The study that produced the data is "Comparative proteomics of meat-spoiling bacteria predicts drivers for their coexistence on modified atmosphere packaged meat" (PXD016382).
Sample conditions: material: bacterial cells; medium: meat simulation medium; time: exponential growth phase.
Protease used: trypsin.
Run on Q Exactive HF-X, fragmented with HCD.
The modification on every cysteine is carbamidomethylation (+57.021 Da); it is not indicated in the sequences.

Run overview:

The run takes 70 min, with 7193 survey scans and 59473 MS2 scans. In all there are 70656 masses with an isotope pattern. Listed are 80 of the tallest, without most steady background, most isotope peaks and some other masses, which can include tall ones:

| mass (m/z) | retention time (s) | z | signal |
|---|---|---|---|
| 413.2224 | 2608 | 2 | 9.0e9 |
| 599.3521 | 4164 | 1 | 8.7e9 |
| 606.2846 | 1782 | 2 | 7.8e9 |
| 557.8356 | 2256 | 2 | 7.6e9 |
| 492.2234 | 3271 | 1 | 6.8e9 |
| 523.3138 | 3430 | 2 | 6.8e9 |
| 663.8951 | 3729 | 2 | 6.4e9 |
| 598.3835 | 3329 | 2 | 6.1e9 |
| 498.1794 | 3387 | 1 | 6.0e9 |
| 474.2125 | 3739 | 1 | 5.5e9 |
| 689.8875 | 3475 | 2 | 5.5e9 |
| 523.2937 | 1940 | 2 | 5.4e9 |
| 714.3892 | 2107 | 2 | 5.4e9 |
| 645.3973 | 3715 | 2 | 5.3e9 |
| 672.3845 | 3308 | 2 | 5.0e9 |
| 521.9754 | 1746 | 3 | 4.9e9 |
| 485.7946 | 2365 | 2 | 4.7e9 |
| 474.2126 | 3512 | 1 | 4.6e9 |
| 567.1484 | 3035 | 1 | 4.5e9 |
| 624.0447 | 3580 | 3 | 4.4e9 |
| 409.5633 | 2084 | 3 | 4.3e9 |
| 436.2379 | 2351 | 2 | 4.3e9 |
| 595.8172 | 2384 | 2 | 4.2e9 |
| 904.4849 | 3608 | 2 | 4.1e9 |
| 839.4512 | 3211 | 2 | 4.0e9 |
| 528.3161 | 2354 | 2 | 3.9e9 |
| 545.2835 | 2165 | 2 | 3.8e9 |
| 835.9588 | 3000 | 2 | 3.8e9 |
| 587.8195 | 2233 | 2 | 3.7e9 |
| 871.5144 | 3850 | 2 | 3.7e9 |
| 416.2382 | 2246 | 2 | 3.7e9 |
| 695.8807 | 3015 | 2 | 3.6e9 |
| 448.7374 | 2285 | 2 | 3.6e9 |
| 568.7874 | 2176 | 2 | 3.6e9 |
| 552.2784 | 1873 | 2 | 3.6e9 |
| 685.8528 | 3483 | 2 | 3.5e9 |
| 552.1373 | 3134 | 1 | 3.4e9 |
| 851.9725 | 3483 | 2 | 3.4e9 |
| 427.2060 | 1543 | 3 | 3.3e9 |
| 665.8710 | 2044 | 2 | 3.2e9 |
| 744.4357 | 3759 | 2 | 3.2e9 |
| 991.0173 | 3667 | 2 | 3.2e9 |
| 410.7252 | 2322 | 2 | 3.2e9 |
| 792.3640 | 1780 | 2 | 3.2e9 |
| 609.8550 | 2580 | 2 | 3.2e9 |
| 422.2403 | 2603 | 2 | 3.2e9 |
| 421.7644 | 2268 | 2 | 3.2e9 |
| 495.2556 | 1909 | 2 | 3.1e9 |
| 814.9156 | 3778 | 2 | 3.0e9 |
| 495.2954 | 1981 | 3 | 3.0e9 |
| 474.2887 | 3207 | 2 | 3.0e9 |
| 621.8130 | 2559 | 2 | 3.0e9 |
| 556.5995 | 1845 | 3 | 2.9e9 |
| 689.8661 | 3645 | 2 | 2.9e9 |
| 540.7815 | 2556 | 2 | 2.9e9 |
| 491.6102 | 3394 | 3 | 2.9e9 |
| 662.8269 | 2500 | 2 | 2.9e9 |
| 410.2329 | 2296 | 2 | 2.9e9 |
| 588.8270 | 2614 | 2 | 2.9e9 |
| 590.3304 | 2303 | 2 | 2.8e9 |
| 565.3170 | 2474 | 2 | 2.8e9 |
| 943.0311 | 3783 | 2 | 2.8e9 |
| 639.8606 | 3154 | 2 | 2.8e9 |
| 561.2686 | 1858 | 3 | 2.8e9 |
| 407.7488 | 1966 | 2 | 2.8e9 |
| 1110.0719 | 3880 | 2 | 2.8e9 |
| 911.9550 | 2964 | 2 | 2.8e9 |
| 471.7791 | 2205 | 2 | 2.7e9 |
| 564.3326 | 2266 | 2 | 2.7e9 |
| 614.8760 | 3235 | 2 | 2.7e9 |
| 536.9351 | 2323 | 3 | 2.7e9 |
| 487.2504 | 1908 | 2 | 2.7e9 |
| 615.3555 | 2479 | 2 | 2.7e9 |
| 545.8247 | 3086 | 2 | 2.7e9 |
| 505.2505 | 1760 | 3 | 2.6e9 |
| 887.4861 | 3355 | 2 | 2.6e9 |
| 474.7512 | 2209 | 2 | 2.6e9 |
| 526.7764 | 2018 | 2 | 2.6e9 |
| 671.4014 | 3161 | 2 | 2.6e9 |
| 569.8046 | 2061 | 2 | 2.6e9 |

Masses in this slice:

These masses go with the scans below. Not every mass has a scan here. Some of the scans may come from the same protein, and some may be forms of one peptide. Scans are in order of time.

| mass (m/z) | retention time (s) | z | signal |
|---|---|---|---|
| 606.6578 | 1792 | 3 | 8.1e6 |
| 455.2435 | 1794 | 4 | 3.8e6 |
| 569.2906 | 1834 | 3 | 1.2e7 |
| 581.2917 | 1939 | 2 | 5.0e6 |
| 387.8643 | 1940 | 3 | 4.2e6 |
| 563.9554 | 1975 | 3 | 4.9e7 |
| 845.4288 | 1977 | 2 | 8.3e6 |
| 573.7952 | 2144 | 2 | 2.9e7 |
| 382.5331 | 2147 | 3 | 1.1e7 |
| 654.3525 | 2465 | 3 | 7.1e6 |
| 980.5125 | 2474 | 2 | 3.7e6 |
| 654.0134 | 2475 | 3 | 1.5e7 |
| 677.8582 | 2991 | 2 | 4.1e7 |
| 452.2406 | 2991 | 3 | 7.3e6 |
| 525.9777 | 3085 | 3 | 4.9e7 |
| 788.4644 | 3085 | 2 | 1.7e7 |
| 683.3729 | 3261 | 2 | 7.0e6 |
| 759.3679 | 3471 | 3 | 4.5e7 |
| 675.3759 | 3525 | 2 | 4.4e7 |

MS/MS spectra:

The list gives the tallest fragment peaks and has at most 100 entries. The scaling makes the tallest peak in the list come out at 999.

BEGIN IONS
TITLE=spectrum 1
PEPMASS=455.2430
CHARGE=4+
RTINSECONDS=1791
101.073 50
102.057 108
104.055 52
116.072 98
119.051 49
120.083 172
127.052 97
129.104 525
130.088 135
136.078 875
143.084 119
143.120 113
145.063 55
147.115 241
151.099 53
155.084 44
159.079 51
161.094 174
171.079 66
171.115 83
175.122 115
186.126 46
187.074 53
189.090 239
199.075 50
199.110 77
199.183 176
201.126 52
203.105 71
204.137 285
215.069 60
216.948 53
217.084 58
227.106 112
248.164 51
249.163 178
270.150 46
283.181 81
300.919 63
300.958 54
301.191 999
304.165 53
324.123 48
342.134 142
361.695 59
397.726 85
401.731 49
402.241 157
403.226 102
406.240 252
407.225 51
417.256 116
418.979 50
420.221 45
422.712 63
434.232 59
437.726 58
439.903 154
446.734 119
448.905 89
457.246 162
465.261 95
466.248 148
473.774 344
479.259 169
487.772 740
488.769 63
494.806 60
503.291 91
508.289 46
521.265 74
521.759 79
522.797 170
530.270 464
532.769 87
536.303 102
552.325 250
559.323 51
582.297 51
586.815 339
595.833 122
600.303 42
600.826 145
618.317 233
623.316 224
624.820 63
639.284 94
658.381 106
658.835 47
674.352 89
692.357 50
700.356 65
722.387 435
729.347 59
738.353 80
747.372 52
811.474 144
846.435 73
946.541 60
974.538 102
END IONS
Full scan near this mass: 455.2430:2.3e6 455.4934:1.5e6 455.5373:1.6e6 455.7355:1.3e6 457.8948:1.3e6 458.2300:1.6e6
Peak labels: [(301.19, "y3"), (136.08, "imm. Y"), (487.77, "b8²⁺"), (129.10, "y1-H2O"), (204.14, "y2"), (406.24, "b7²⁺"), (147.12, "y1"), (618.32, "y6"), (479.26, "b8-NH3²⁺"), (402.24, "y4"), (600.83, "b10²⁺"), (811.47, "b7"), (342.13, "int(PED)"), (130.09, "y1-NH3"), (102.06, "imm. E"), (536.30, "b9²⁺"), (974.54, "b8"), (503.29, "y5"), (397.73, "b7-NH3²⁺"), (283.18, "y3-H2O"), (422.71, "y8²⁺"), (946.54, "a8"), (729.35, "y7-H2O"), (151.10, "y3²⁺"), (104.06, "imm. M"), (324.12, "int(PED-H2O)"), (186.13, "y2-H2O"), (600.30, "y6-H2O")]
Assignment: KMIRPANYPEDTTPGK (99%)
Source protein: TIGR00282 family metallophosphoesterase (MX635_06760, A0AAW8RAV4)

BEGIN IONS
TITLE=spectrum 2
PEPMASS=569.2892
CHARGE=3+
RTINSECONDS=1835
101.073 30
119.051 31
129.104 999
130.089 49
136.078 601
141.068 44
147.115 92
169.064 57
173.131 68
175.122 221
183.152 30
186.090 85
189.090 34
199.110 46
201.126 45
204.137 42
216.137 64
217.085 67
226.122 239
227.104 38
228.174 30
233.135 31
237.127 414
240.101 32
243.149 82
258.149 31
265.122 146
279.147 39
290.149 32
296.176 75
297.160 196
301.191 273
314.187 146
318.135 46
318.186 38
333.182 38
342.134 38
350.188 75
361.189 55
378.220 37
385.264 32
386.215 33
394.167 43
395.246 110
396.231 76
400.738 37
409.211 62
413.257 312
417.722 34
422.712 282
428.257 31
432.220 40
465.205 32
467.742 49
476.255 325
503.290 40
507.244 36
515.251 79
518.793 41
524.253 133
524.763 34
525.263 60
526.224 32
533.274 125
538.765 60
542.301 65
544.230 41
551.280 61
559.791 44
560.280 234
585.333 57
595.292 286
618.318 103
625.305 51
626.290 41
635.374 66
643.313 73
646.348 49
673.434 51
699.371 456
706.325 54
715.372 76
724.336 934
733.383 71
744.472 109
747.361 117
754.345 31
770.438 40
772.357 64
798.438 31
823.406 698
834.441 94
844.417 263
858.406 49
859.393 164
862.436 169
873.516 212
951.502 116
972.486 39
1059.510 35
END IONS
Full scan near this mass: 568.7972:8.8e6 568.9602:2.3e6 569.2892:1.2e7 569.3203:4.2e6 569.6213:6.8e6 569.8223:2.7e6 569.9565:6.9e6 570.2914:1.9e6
Relative to scan 1, this peptide measures about 112.10 Da lighter. Recurring here: scan 1's y1, y2, y3, y5, y6 and y8²⁺. Moved by the same mass, divided by the ion's charge: that scan's b7 to 699.37 (b6 here), b7²⁺ to 350.19 (b6²⁺ here), b8 to 862.44 (b7 here).
Peak labels: [(129.10, "y1-H2O"), (136.08, "imm. Y"), (699.37, "b6"), (422.71, "y8²⁺"), (301.19, "y3"), (844.42, "y8"), (862.44, "b7"), (747.36, "y7"), (618.32, "y6"), (834.44, "a7"), (147.12, "y1"), (350.19, "b6²⁺"), (635.37, "b6-CH4SO"), (130.09, "y1-NH3"), (318.14, "int(DTT)"), (204.14, "y2"), (544.23, "int(PEDTT)"), (503.29, "y5"), (342.13, "int(PED)"), (798.44, "b7-CH4SO"), (233.14, "a2")]
Assignment: M[Oxidation]IRPANYPEDTTPGK (99%)
Source protein: TIGR00282 family metallophosphoesterase (MX635_06760, A0AAW8RAV4)
Likely also present: TYEAIVKGEK, charge 2, m/z 569.32; its peaks: b2 265.12, y3 333.18, b3 394.17, b4 465.21, y6 673.43, y7 744.47, y8 873.52

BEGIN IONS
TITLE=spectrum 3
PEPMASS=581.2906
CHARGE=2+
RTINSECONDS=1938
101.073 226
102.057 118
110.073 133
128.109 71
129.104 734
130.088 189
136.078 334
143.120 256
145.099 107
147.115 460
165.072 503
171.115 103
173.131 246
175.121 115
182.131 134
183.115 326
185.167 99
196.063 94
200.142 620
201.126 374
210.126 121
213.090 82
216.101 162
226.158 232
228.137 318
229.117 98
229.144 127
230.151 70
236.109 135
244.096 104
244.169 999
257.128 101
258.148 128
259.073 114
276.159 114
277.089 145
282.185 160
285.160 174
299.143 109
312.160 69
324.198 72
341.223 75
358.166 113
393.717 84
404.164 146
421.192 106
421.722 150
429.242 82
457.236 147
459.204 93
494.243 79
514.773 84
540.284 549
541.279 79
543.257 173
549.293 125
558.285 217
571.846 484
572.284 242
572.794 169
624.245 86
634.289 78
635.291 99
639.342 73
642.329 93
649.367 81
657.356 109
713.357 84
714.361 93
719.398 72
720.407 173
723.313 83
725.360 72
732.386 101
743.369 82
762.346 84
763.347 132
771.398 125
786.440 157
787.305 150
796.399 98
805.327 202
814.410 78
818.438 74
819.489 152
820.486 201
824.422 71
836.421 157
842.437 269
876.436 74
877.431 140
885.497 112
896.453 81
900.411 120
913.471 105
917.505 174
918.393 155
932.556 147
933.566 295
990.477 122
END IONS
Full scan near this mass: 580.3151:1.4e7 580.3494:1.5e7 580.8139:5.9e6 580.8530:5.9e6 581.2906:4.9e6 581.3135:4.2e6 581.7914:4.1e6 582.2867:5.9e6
Peak labels: [(244.17, "y2"), (129.10, "y1-H2O"), (147.12, "y1"), (136.08, "imm. Y"), (572.28, "parent-H2O²⁺"), (226.16, "y2-H2O"), (805.33, "b6"), (130.09, "y1-NH3"), (277.09, "b2"), (110.07, "imm. H"), (549.29, "parent-CH4SO²⁺"), (900.41, "b7-H2O"), (102.06, "a1"), (885.50, "y7"), (393.72, "y6²⁺"), (213.09, "b2-CH4SO"), (649.37, "y5"), (312.16, "b3-CH4SO")]
Assignment: EM[Oxidation]VHEYLPK (99%)
Source protein: TIGR00282 family metallophosphoesterase (MX635_06760, A0AAW8RAV4)

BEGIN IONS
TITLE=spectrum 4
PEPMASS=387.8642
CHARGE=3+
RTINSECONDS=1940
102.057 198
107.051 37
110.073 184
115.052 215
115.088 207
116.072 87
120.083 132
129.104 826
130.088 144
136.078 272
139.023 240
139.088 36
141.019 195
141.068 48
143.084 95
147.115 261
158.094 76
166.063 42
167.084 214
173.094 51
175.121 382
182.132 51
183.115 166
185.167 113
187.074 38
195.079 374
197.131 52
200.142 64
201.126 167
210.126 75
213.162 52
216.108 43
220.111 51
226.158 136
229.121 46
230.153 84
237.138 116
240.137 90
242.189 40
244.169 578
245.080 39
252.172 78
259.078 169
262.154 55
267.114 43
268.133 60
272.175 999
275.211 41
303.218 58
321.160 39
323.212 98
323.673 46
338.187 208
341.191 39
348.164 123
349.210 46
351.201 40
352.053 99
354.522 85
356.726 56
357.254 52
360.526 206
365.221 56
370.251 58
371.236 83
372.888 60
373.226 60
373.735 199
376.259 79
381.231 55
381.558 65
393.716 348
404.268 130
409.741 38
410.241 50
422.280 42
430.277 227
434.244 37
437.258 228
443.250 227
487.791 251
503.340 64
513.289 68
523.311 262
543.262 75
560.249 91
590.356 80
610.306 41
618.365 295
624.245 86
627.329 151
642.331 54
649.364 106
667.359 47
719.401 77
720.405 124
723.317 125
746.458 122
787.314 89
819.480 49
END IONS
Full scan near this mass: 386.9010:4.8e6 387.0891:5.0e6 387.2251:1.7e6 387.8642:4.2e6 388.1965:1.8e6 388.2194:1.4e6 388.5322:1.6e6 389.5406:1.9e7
Same neutral mass as scan 3, at another charge and at about the same time. Shared peaks include that scan's y1, y2, y5 and y6²⁺.
Peak labels: [(129.10, "y1-H2O"), (244.17, "y2"), (393.72, "y6²⁺"), (136.08, "imm. Y"), (147.12, "y1"), (443.25, "y7²⁺"), (102.06, "a1"), (110.07, "imm. H"), (259.08, "b2-H2O"), (130.09, "y1-NH3"), (226.16, "y2-H2O"), (348.16, "a3"), (649.36, "y5"), (787.31, "b6-H2O"), (543.26, "int(HEYL)"), (357.25, "y3"), (434.24, "y7-H2O²⁺")]
Assignment: EM[Oxidation]VHEYLPK (99%)
Source protein: TIGR00282 family metallophosphoesterase (MX635_06760, A0AAW8RAV4)

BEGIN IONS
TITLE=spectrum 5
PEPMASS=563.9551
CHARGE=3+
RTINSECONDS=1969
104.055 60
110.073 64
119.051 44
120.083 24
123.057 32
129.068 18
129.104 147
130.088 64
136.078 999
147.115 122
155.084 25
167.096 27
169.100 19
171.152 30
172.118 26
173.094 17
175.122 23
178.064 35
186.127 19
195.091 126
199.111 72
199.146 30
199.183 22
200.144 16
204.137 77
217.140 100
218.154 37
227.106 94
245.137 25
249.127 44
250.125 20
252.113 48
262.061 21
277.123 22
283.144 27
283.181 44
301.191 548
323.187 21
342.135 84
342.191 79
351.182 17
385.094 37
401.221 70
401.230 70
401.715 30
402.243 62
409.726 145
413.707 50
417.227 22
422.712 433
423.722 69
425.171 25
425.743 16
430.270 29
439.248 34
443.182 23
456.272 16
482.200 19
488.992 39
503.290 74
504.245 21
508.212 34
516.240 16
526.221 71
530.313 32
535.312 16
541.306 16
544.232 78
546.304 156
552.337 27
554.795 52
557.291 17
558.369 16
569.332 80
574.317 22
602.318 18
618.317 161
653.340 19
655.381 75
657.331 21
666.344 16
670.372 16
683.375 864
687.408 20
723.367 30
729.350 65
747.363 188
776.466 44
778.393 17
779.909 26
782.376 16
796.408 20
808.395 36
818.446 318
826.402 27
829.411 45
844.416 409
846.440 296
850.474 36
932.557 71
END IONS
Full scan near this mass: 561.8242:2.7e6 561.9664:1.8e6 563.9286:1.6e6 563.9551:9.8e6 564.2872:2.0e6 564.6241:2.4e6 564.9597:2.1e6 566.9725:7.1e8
Relative to scan 2, this peptide measures about 16.00 Da lighter. Recurring here: scan 2's y1, y2, y3, y5, y6, y7, y8 and y8²⁺. Shifted by that mass, divided by the ion's charge: scan 2's b6 to 683.38, b6²⁺ to 342.19, b7 to 846.44.
Peak labels: [(136.08, "imm. Y"), (683.38, "b6"), (301.19, "y3"), (422.71, "y8²⁺"), (844.42, "y8"), (818.45, "a7"), (846.44, "b7"), (747.36, "y7"), (618.32, "y6"), (129.10, "y1-H2O"), (147.12, "y1"), (217.14, "a2"), (227.11, "int(PE)"), (342.14, "int(PED)"), (569.33, "b5"), (342.19, "b6²⁺"), (544.23, "int(PEDTT)"), (204.14, "y2"), (655.38, "a6"), (503.29, "y5"), (199.11, "int(TP)"), (423.72, "b7²⁺"), (729.35, "y7-H2O"), (130.09, "y1-NH3"), (402.24, "y4"), (104.06, "imm. M"), (413.71, "y8-H2O²⁺"), (829.41, "b7-NH3"), (283.18, "y3-H2O"), (439.25, "int(RPAN)"), (723.37, "y13²⁺"), (826.40, "y8-H2O"), (283.14, "int(PAN)"), (779.91, "y14²⁺"), (245.14, "b2"), (155.08, "int(PG)"), (443.18, "int(PEDT)"), (504.25, "y9²⁺"), (186.13, "y2-H2O"), (169.10, "int(PA)"), (666.34, "b6-NH3")]
Assignment: MIRPANYPEDTTPGK (99%)
Source protein: TIGR00282 family metallophosphoesterase (MX635_06760, A0AAW8RAV4)

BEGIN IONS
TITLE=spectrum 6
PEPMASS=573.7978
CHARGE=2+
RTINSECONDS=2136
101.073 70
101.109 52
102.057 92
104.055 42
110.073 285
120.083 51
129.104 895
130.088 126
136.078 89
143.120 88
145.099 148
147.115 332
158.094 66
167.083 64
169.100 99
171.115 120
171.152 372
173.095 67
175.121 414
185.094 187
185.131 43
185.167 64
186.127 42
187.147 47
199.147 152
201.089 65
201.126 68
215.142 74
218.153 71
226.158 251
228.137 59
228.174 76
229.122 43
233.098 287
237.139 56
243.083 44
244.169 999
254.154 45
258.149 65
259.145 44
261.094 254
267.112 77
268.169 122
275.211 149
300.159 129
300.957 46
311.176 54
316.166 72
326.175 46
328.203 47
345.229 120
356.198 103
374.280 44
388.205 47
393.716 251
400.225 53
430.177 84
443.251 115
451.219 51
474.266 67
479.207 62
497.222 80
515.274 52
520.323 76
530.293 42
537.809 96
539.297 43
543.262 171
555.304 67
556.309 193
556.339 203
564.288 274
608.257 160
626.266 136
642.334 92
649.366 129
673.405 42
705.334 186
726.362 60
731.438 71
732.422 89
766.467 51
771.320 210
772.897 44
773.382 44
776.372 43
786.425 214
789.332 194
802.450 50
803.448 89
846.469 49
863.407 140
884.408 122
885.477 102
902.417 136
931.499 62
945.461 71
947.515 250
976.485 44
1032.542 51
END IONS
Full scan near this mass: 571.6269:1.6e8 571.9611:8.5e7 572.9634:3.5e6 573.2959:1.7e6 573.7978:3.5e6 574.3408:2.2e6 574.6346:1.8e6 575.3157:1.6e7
Peak labels: [(244.17, "y2"), (129.10, "y1-H2O"), (147.12, "y1"), (233.10, "a2"), (110.07, "imm. H"), (564.29, "parent-H2O²⁺"), (261.09, "b2"), (226.16, "y2-H2O"), (393.72, "y6²⁺"), (786.43, "y6"), (771.32, "b6-H2O"), (789.33, "b6"), (543.26, "int(HEYL)"), (608.26, "b5-H2O"), (902.42, "b7"), (626.27, "b5"), (649.37, "y5"), (130.09, "y1-NH3"), (884.41, "b7-H2O"), (443.25, "y7²⁺"), (102.06, "a1"), (136.08, "imm. Y"), (430.18, "int(HEY)"), (497.22, "b4"), (520.32, "y4"), (479.21, "b4-H2O"), (101.11, "imm. K"), (243.08, "b2-H2O"), (104.06, "imm. M")]
Assignment: EMVHEYLPK at M+1 (99%)
Source protein: TIGR00282 family metallophosphoesterase (MX635_06760, A0AAW8RAV4)

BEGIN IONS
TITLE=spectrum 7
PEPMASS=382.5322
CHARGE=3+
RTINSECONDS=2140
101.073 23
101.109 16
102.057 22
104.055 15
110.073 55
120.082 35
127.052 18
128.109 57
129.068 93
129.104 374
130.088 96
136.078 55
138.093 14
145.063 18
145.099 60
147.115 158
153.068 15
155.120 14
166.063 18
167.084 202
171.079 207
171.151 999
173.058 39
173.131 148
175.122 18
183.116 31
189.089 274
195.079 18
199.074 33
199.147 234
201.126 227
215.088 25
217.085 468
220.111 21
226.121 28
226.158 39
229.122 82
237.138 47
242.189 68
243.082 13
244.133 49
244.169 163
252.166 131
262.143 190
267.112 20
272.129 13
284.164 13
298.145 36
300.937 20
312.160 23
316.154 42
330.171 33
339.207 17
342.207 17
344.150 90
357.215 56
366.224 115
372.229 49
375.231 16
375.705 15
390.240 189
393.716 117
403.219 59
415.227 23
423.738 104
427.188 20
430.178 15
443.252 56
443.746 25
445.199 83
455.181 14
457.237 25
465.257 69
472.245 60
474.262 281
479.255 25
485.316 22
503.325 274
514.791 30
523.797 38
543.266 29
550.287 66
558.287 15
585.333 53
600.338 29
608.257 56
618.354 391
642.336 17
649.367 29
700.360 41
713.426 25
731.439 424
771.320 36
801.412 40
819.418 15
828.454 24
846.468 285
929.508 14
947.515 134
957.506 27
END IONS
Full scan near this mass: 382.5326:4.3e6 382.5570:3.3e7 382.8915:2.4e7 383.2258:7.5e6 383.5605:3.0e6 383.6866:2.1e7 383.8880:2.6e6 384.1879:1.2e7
Compared with scan 3, this peptide measures about 15.99 Da lighter. Shared peaks include scan 3's y1, y2, y5 and y6²⁺.
Peak labels: [(129.10, "y1-H2O"), (244.17, "y2"), (147.12, "y1"), (393.72, "y6²⁺"), (130.09, "y1-NH3"), (608.26, "b5-H2O"), (443.25, "y7²⁺"), (110.07, "imm. H"), (136.08, "imm. Y"), (226.16, "y2-H2O"), (771.32, "b6-H2O"), (649.37, "y5"), (102.06, "a1"), (101.11, "imm. K"), (104.06, "imm. M"), (243.08, "b2-H2O")]
Assignment: EMVHEYLPK (90%)
Source protein: TIGR00282 family metallophosphoesterase (MX635_06760, A0AAW8RAV4)
Likely also present: VVTDLDLKDK, charge 3, m/z 382.56; its peaks: b2 199.15, y2 262.14, y3 390.24, b4 415.23, y4 503.33, y5 618.35, y6 731.44, y7 846.47, y8 947.52

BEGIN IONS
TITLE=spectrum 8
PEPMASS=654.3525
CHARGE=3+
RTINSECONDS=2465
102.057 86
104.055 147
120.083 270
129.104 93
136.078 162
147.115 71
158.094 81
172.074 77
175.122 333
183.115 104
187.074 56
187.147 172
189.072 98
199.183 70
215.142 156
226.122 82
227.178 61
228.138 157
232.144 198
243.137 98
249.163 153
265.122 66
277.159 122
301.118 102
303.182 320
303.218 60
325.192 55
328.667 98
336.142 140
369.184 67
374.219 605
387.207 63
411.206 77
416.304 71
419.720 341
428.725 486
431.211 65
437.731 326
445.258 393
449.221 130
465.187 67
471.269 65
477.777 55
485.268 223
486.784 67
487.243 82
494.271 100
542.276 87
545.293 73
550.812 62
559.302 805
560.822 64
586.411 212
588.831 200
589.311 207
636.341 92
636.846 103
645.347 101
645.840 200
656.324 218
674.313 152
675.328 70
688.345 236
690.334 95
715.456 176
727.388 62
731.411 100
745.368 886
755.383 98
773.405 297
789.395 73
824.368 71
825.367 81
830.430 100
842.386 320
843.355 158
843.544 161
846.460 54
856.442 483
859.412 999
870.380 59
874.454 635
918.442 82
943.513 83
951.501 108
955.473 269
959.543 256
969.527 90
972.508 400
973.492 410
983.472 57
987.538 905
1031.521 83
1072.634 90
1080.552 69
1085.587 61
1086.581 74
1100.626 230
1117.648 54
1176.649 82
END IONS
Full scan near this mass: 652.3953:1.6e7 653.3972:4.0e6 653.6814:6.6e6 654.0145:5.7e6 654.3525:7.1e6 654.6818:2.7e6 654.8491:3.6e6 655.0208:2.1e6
Peak labels: [(859.41, "y9"), (987.54, "b8"), (745.37, "y8"), (559.30, "y6"), (874.45, "b7"), (374.22, "y4"), (428.73, "b7-H2O²⁺"), (856.44, "b7-H2O"), (972.51, "y10"), (445.26, "y5"), (175.12, "y1"), (437.73, "b7²⁺"), (303.18, "y3"), (842.39, "y9-NH3"), (773.41, "b6"), (955.47, "y10-NH3"), (959.54, "a8"), (688.35, "y7"), (1100.63, "b9"), (485.27, "b8-H2O²⁺"), (656.32, "b5-H2O"), (232.14, "y2"), (187.15, "int(TI-CO)"), (136.08, "imm. Y"), (228.14, "int(QV)"), (215.14, "int(TI)"), (449.22, "b3"), (301.12, "int(NGE)"), (494.27, "b8²⁺"), (328.67, "b5-H2O²⁺"), (1072.63, "a9"), (969.53, "b8-H2O"), (542.28, "y6-NH3"), (102.06, "a1"), (226.12, "int(PQ)"), (158.09, "y1-NH3"), (172.07, "int(NG)"), (1086.58, "y11+i"), (545.29, "int(YRPQ)"), (199.18, "int(IL-CO)"), (265.12, "a2"), (431.21, "b3-H2O"), (387.21, "b6²⁺"), (550.81, "b9²⁺"), (1085.59, "y11"), (227.18, "int(IL)"), (187.07, "int(GE)"), (325.19, "int(PQV)"), (846.46, "a7")]
Assignment: EYRPQVTILNGENAAAGR at M+2 (99%)
Source protein: TIGR00282 family metallophosphoesterase (MX635_06760, A0AAW8RAV4)

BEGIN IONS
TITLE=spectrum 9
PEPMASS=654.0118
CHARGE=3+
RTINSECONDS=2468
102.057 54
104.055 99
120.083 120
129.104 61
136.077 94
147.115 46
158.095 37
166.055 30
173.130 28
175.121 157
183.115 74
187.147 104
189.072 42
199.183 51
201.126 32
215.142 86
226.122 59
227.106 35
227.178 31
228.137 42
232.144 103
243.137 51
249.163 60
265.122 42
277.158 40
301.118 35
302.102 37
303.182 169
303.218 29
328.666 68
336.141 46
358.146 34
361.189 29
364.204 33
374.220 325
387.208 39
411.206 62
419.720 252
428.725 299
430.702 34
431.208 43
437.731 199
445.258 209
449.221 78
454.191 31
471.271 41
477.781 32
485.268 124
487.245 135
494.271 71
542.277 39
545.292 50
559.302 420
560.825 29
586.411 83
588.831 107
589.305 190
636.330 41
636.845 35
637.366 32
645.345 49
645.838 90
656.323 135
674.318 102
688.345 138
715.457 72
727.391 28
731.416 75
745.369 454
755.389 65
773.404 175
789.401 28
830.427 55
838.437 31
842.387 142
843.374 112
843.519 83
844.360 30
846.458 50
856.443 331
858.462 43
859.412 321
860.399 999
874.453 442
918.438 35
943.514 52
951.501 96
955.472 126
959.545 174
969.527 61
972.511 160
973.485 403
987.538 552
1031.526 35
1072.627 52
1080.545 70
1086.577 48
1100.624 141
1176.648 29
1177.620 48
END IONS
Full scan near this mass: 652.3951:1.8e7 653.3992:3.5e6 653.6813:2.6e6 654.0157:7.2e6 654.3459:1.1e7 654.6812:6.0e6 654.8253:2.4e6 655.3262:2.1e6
Peak labels: [(860.40, "y9"), (987.54, "b8"), (745.37, "y8"), (874.45, "b7"), (559.30, "y6"), (973.49, "y10"), (856.44, "b7-H2O"), (374.22, "y4"), (428.73, "b7-H2O²⁺"), (445.26, "y5"), (437.73, "b7²⁺"), (773.40, "b6"), (959.55, "a8"), (303.18, "y3"), (175.12, "y1"), (842.39, "y9-H2O"), (1100.62, "b9"), (688.35, "y7"), (656.32, "b5-H2O"), (487.25, "y10²⁺"), (955.47, "y10-H2O"), (485.27, "b8-H2O²⁺"), (843.37, "y9-NH3"), (187.15, "int(TI-CO)"), (232.14, "y2"), (136.08, "imm. Y"), (215.14, "int(TI)"), (449.22, "b3"), (183.12, "int(VT-H2O)"), (494.27, "b8²⁺"), (328.67, "b5-H2O²⁺"), (755.39, "b6-H2O"), (969.53, "b8-H2O"), (226.12, "int(PQ)"), (102.06, "a1"), (1072.63, "a9"), (199.18, "int(IL-CO)"), (545.29, "int(YRPQ)"), (846.46, "a7"), (1086.58, "y11"), (431.21, "b3-H2O"), (265.12, "a2"), (228.14, "int(QV)"), (542.28, "y6-NH3"), (387.21, "b6²⁺"), (302.10, "int(N[Deamidated]GE)"), (158.10, "y1-NH3"), (636.85, "b11²⁺"), (301.12, "int(GEN)"), (430.70, "y9²⁺"), (201.13, "int(VT)"), (227.18, "int(IL)"), (173.13, "int(VT-CO)")]
Assignment: EYRPQVTILN[Deamidated]GENAAAGR (99%)
Source protein: TIGR00282 family metallophosphoesterase (MX635_06760, A0AAW8RAV4)

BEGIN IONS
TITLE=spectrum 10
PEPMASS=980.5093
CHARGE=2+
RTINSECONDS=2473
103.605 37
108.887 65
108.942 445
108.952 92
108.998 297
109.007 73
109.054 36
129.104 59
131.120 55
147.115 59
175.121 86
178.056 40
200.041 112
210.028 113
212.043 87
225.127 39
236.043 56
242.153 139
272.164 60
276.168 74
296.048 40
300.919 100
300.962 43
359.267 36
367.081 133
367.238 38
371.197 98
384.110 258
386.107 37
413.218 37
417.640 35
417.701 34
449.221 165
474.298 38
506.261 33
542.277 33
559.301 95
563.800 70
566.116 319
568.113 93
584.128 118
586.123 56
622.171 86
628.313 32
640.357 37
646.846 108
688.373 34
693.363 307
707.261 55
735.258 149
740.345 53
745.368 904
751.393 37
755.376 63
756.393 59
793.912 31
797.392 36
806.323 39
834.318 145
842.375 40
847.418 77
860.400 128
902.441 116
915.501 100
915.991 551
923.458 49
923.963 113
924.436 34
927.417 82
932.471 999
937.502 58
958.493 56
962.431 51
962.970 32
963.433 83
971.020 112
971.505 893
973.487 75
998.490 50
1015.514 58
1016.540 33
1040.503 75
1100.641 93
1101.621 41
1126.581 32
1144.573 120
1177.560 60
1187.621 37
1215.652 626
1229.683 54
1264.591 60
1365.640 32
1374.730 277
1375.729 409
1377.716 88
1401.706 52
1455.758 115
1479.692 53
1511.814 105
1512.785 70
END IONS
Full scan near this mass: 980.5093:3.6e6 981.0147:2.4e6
Same neutral mass as scan 9, in a different charge state and at about the same time. Recurring here: that scan's b3, b9, y1, y6, y8, y9 and y10.
Peak labels: [(745.37, "y8"), (971.51, "parent-H2O²⁺"), (1215.65, "b10"), (915.99, "y17²⁺"), (449.22, "b3"), (860.40, "y9"), (1511.81, "y15"), (559.30, "y6"), (1100.64, "b9"), (175.12, "y1"), (973.49, "y10"), (756.39, "y15²⁺"), (1401.71, "b12"), (842.38, "y9-H2O"), (1187.62, "y12"), (542.28, "y6-NH3"), (793.91, "b14²⁺")]
Assignment: EYRPQVTILN[Deamidated]GENAAAGR (75%)
Source protein: TIGR00282 family metallophosphoesterase (MX635_06760, A0AAW8RAV4), if the peptide is right

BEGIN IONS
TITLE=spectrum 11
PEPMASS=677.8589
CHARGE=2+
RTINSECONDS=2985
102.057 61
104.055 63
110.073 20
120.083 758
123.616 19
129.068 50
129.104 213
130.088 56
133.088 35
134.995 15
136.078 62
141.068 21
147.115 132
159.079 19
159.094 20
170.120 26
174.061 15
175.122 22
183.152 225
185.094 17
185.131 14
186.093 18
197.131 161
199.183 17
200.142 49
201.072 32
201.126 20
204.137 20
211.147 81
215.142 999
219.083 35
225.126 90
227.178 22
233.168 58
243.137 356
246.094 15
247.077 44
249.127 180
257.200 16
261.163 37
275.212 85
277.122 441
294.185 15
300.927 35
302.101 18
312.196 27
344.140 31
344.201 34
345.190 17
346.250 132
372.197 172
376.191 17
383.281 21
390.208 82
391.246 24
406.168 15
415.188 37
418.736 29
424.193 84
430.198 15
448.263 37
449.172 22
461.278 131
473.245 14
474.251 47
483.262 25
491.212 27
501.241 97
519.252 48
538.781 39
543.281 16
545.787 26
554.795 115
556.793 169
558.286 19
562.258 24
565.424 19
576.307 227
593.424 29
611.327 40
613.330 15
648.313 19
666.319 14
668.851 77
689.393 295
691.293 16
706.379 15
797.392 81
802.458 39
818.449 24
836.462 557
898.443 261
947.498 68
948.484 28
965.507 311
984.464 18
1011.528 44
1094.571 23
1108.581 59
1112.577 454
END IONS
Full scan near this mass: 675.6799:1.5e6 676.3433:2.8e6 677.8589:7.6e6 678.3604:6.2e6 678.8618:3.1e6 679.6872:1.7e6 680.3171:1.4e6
Peak labels: [(215.14, "a2"), (120.08, "imm. F"), (836.46, "y7"), (1112.58, "y9"), (277.12, "int(FE)"), (243.14, "b2"), (965.51, "y8"), (689.39, "y6"), (576.31, "y5"), (129.10, "y1-H2O"), (249.13, "int(FE-CO)"), (372.20, "b3-H2O"), (556.79, "y9²⁺"), (147.12, "y1"), (346.25, "y3"), (461.28, "y4"), (501.24, "b4-H2O"), (225.13, "b2-H2O"), (275.21, "y2"), (424.19, "int(FEF)"), (390.21, "b3"), (668.85, "parent-H2O²⁺"), (947.50, "y8-H2O"), (102.06, "a1"), (233.17, "int(IF-CO)"), (130.09, "y1-NH3"), (200.14, "int(AK)"), (519.25, "b4"), (474.25, "y8-H2O²⁺"), (415.19, "int(IDDA)"), (261.16, "int(IF)"), (418.74, "y7²⁺"), (948.48, "y8-NH3"), (483.26, "y8²⁺"), (818.45, "y7-H2O"), (1094.57, "y9-H2O"), (648.31, "b5-H2O"), (302.10, "int(DDA)"), (376.19, "int(FID)"), (257.20, "y2-H2O"), (613.33, "y10²⁺"), (430.20, "int(DDAK)"), (666.32, "b5")]
Assignment: EIFEFIDDAKK (99%)
Source protein: TIGR00282 family metallophosphoesterase (MX635_06760, A0AAW8RAV4)
Likely also present: MDPITGEYGPFK, charge 2, m/z 677.83; its peaks: b2 247.08, y2 294.19, y4 448.26, y5 611.33, y7 797.39, y8 898.44, y9 1011.53, y10 1108.58

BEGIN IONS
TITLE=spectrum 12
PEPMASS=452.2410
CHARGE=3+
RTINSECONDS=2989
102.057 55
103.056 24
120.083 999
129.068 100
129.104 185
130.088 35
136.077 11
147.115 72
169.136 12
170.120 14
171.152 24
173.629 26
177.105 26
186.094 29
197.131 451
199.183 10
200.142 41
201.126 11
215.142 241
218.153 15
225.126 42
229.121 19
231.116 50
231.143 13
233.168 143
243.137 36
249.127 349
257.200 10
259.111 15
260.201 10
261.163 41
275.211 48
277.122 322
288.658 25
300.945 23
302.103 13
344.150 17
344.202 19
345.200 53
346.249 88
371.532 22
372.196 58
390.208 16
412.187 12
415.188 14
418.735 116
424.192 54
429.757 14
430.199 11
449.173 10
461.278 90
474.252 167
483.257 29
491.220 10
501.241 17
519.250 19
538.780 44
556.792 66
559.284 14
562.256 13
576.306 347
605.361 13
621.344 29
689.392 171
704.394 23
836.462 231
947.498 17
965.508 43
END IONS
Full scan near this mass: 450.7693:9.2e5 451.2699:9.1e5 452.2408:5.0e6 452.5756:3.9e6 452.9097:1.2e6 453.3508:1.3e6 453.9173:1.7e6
Same neutral mass as scan 11, at another charge and at about the same time. Shared peaks include that scan's y4, y5, y6, y7, y7²⁺, y8, y8²⁺ and y9²⁺.
Peak labels: [(120.08, "imm. F"), (249.13, "int(FE-CO)"), (576.31, "y5"), (277.12, "int(FE)"), (215.14, "a2"), (836.46, "y7"), (129.10, "y1-H2O"), (689.39, "y6"), (474.25, "y8-H2O²⁺"), (233.17, "int(IF-CO)"), (418.74, "y7²⁺"), (461.28, "y4"), (346.25, "y3"), (147.12, "y1"), (556.79, "y9²⁺"), (372.20, "b3-H2O"), (102.06, "a1"), (424.19, "int(FEF)"), (345.20, "y6²⁺"), (275.21, "y2"), (965.51, "y8"), (225.13, "b2-H2O"), (200.14, "int(AK)"), (261.16, "int(IF)"), (243.14, "b2"), (130.09, "y1-NH3"), (483.26, "y8²⁺"), (173.63, "y3²⁺"), (288.66, "y5²⁺"), (371.53, "y9³⁺"), (229.12, "int(ID)"), (519.25, "b4"), (947.50, "y8-H2O"), (501.24, "b4-H2O"), (344.15, "int(IDD)"), (390.21, "b3"), (259.11, "int(FE-H2O)"), (415.19, "int(IDDA)"), (559.28, "y5-NH3"), (231.14, "y4²⁺"), (302.10, "int(DDA)"), (430.20, "int(DDAK)"), (201.13, "int(ID-CO)"), (257.20, "y2-H2O"), (491.22, "int(FIDD)")]
Assignment: EIFEFIDDAKK (99%)
Source protein: TIGR00282 family metallophosphoesterase (MX635_06760, A0AAW8RAV4)

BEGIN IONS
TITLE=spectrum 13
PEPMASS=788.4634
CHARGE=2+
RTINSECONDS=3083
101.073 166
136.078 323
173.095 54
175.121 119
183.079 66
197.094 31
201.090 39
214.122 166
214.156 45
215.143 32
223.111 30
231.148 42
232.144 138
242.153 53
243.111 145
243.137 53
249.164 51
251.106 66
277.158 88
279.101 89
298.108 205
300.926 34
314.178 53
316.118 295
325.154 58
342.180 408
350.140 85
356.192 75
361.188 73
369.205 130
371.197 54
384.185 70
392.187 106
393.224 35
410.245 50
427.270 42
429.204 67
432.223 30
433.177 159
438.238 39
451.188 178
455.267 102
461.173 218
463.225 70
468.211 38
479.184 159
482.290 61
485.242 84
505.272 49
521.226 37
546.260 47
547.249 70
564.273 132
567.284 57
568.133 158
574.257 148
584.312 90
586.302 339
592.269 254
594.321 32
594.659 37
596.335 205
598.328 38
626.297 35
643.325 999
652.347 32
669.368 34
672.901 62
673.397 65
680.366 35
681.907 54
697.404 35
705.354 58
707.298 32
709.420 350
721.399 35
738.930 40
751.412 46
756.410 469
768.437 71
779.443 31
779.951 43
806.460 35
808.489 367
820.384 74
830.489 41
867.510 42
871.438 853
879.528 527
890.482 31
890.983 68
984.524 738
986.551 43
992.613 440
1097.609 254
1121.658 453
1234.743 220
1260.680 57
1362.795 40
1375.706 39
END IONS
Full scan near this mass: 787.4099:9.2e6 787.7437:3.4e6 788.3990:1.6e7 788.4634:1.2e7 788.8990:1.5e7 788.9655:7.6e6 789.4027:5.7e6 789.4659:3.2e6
Peak labels: [(879.53, "y8"), (1121.66, "y10"), (992.61, "y9"), (342.18, "b3"), (808.49, "y7"), (709.42, "y6"), (1234.74, "y11"), (596.34, "y5"), (214.12, "b2"), (101.07, "imm. Q"), (232.14, "y2"), (369.21, "y3"), (175.12, "y1"), (455.27, "b4"), (584.31, "b5"), (485.24, "int(NQLE)"), (768.44, "b7"), (673.40, "y12-NH3²⁺"), (672.90, "y12-H2O²⁺"), (482.29, "y4"), (325.15, "b3-NH3"), (567.28, "b5-NH3"), (681.91, "y12²⁺"), (371.20, "int(QLE)"), (751.41, "b7-NH3"), (779.95, "parent-NH3²⁺"), (867.51, "b8"), (427.27, "a4"), (738.93, "y13²⁺"), (1362.80, "y12"), (438.24, "b4-NH3"), (697.40, "b6"), (680.37, "b6-NH3"), (197.09, "b2-NH3")]
Assignment: VNQLELAVINLHGR (99%)
Source protein: TIGR00282 family metallophosphoesterase (MX635_06760, A0AAW8RAV4)

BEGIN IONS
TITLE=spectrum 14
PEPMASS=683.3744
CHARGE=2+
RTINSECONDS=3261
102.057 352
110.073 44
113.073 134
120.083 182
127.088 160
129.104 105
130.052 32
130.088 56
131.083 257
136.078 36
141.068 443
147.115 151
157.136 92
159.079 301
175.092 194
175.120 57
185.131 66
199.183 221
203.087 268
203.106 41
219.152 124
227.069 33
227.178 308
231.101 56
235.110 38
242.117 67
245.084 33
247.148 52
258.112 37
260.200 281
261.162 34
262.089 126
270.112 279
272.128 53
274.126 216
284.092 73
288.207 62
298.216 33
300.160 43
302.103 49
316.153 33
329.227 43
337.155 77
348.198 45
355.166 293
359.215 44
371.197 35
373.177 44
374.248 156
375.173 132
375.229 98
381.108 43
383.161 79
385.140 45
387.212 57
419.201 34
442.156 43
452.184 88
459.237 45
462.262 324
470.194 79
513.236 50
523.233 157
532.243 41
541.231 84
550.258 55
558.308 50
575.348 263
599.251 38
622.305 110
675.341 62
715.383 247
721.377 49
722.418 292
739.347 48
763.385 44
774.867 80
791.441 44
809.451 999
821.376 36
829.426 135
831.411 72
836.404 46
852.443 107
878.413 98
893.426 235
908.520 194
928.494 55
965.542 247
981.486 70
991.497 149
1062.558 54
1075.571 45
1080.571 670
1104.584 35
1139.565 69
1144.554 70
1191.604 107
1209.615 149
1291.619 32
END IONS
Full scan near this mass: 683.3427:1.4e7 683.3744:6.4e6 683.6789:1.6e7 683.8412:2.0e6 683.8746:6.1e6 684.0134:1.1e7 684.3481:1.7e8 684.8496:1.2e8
Peak labels: [(227.18, "b2"), (893.43, "y9"), (199.18, "a2"), (120.08, "imm. F"), (523.23, "y5"), (374.25, "b3"), (829.43, "y9-CH4SO"), (622.31, "y6"), (1139.57, "y11"), (175.12, "y1"), (928.49, "y10-CH4SO"), (558.31, "y6-CH4SO"), (721.38, "y7"), (836.40, "y8"), (1075.57, "y11-CH4SO"), (459.24, "y5-CH4SO")]
Assignment: LLFVGDVVGSM[Oxidation]GR (90%)
Source protein: TIGR00282 family metallophosphoesterase (MX635_06760, A0AAW8RAV4)

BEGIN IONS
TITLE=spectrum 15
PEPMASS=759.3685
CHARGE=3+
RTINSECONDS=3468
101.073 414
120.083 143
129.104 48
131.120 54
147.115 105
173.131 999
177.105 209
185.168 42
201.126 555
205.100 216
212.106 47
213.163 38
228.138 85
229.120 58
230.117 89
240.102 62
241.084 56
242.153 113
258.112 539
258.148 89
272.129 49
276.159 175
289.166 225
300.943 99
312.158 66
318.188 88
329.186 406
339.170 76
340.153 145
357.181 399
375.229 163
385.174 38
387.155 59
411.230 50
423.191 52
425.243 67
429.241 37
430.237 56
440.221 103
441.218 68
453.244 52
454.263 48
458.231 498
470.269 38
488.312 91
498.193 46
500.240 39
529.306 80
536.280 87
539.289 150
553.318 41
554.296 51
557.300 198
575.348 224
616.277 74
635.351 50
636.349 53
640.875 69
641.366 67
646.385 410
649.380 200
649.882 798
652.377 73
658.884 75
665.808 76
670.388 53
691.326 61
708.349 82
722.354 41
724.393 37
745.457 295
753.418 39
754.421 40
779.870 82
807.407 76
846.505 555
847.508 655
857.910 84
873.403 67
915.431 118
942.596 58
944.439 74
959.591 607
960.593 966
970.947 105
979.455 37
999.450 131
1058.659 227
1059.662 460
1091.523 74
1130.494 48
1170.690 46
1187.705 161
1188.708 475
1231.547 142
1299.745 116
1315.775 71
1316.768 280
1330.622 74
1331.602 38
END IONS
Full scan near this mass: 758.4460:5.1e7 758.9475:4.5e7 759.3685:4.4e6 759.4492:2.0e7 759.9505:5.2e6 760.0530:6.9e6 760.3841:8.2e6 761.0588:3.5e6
Peak labels: [(101.07, "imm. Q"), (289.17, "y2"), (205.10, "b2"), (177.11, "a2"), (120.08, "imm. F"), (1231.55, "y10"), (999.45, "y8"), (915.43, "y16²⁺"), (970.95, "y17-NH3²⁺"), (318.19, "b3"), (857.91, "y15²⁺"), (779.87, "y13²⁺"), (665.81, "y11²⁺"), (616.28, "y10²⁺"), (1330.62, "y11"), (691.33, "y5"), (1130.49, "y9"), (722.35, "y12²⁺"), (979.46, "y17²⁺")]
Assignment: GFLQDGVDIVTMGNHTWDNR at M+1 (90%)
Source protein: TIGR00282 family metallophosphoesterase (MX635_06760, A0AAW8RAV4)

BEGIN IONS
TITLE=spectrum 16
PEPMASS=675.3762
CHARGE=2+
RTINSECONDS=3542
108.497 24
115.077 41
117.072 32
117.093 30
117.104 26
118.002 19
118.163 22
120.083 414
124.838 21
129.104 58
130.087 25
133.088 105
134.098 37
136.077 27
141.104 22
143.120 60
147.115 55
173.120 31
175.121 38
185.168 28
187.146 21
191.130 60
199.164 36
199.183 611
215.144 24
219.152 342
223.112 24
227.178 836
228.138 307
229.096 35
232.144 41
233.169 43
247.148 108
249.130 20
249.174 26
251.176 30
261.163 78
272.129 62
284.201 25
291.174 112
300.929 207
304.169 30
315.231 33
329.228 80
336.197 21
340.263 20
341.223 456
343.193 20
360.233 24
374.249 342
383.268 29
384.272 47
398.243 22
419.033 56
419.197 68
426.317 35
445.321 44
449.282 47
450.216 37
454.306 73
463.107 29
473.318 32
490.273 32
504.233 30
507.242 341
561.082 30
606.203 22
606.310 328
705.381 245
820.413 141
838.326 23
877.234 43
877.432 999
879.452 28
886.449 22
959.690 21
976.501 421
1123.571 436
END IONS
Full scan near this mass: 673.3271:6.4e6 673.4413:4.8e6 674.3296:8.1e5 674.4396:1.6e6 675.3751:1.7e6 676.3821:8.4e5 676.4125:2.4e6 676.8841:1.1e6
Against scan 14, this peptide measures about 16.00 Da lighter. Shared peaks include scan 14's b2, b3 and y1. Moved by the same mass: scan 14's y5 to 507.24, y6 to 606.31, y7 to 705.38, y8 to 820.41, y9 to 877.43.
Peak labels: [(877.43, "y9"), (227.18, "b2"), (199.18, "a2"), (1123.57, "y11"), (976.50, "y10"), (120.08, "imm. F"), (219.15, "int(FV-CO)"), (374.25, "b3"), (507.24, "y5"), (606.31, "y6"), (705.38, "y7"), (820.41, "y8"), (247.15, "int(FV)"), (261.16, "int(LF)"), (419.20, "int(FVGD)"), (272.13, "int(VGD)"), (445.32, "a4"), (233.17, "int(LF-CO)"), (232.14, "y2"), (175.12, "y1"), (450.22, "y4"), (473.32, "b4"), (304.17, "int(FVG)"), (360.23, "int(LFV)")]
Assignment: LLFVGDVVGSMGR (99%)
Source protein: TIGR00282 family metallophosphoesterase (MX635_06760, A0AAW8RAV4)

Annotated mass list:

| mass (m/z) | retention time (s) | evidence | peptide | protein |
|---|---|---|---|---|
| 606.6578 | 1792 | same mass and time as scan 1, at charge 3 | KMIRPANYPEDTTPGK | TIGR00282 family metallophosphoesterase (A0AAW8RAV4) |
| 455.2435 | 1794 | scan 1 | KMIRPANYPEDTTPGK | TIGR00282 family metallophosphoesterase (A0AAW8RAV4) |
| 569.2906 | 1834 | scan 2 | M[Oxidation]IRPANYPEDTTPGK | TIGR00282 family metallophosphoesterase (A0AAW8RAV4) |
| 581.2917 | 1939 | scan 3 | EM[Oxidation]VHEYLPK | TIGR00282 family metallophosphoesterase (A0AAW8RAV4) |
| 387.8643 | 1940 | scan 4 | EM[Oxidation]VHEYLPK | TIGR00282 family metallophosphoesterase (A0AAW8RAV4) |
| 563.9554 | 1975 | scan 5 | MIRPANYPEDTTPGK | TIGR00282 family metallophosphoesterase (A0AAW8RAV4) |
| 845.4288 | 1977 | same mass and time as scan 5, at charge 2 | MIRPANYPEDTTPGK | TIGR00282 family metallophosphoesterase (A0AAW8RAV4) |
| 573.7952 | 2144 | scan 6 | EMVHEYLPK at M+1 | TIGR00282 family metallophosphoesterase (A0AAW8RAV4) |
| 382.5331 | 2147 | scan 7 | EMVHEYLPK | TIGR00282 family metallophosphoesterase (A0AAW8RAV4) |
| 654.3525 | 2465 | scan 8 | EYRPQVTILNGENAAAGR at M+2 | TIGR00282 family metallophosphoesterase (A0AAW8RAV4) |
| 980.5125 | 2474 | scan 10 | EYRPQVTILN[Deamidated]GENAAAGR (uncertain) | TIGR00282 family metallophosphoesterase (A0AAW8RAV4), if the peptide is right |
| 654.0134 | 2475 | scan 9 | EYRPQVTILN[Deamidated]GENAAAGR | TIGR00282 family metallophosphoesterase (A0AAW8RAV4) |
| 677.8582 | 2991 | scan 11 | EIFEFIDDAKK | TIGR00282 family metallophosphoesterase (A0AAW8RAV4) |
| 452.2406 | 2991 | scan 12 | EIFEFIDDAKK | TIGR00282 family metallophosphoesterase (A0AAW8RAV4) |
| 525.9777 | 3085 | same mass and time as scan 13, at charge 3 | VNQLELAVINLHGR | TIGR00282 family metallophosphoesterase (A0AAW8RAV4) |
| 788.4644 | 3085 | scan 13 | VNQLELAVINLHGR | TIGR00282 family metallophosphoesterase (A0AAW8RAV4) |
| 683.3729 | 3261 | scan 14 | LLFVGDVVGSM[Oxidation]GR | TIGR00282 family metallophosphoesterase (A0AAW8RAV4) |
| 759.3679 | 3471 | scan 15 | GFLQDGVDIVTMGNHTWDNR at M+1 | TIGR00282 family metallophosphoesterase (A0AAW8RAV4) |
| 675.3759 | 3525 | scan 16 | LLFVGDVVGSMGR | TIGR00282 family metallophosphoesterase (A0AAW8RAV4) |

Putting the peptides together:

- Scans 1, 2, 3, 4, 5, 6, 7, 8, 9, 11, 12, 13, 14, 15 and 16: 8 peptides of TIGR00282 family metallophosphoesterase (MX635_06760, A0AAW8RAV4). These scans cover residues 3-24, 28-45, 54-99 and 106-119 of its 268 residues. Scan 10 may belong here too.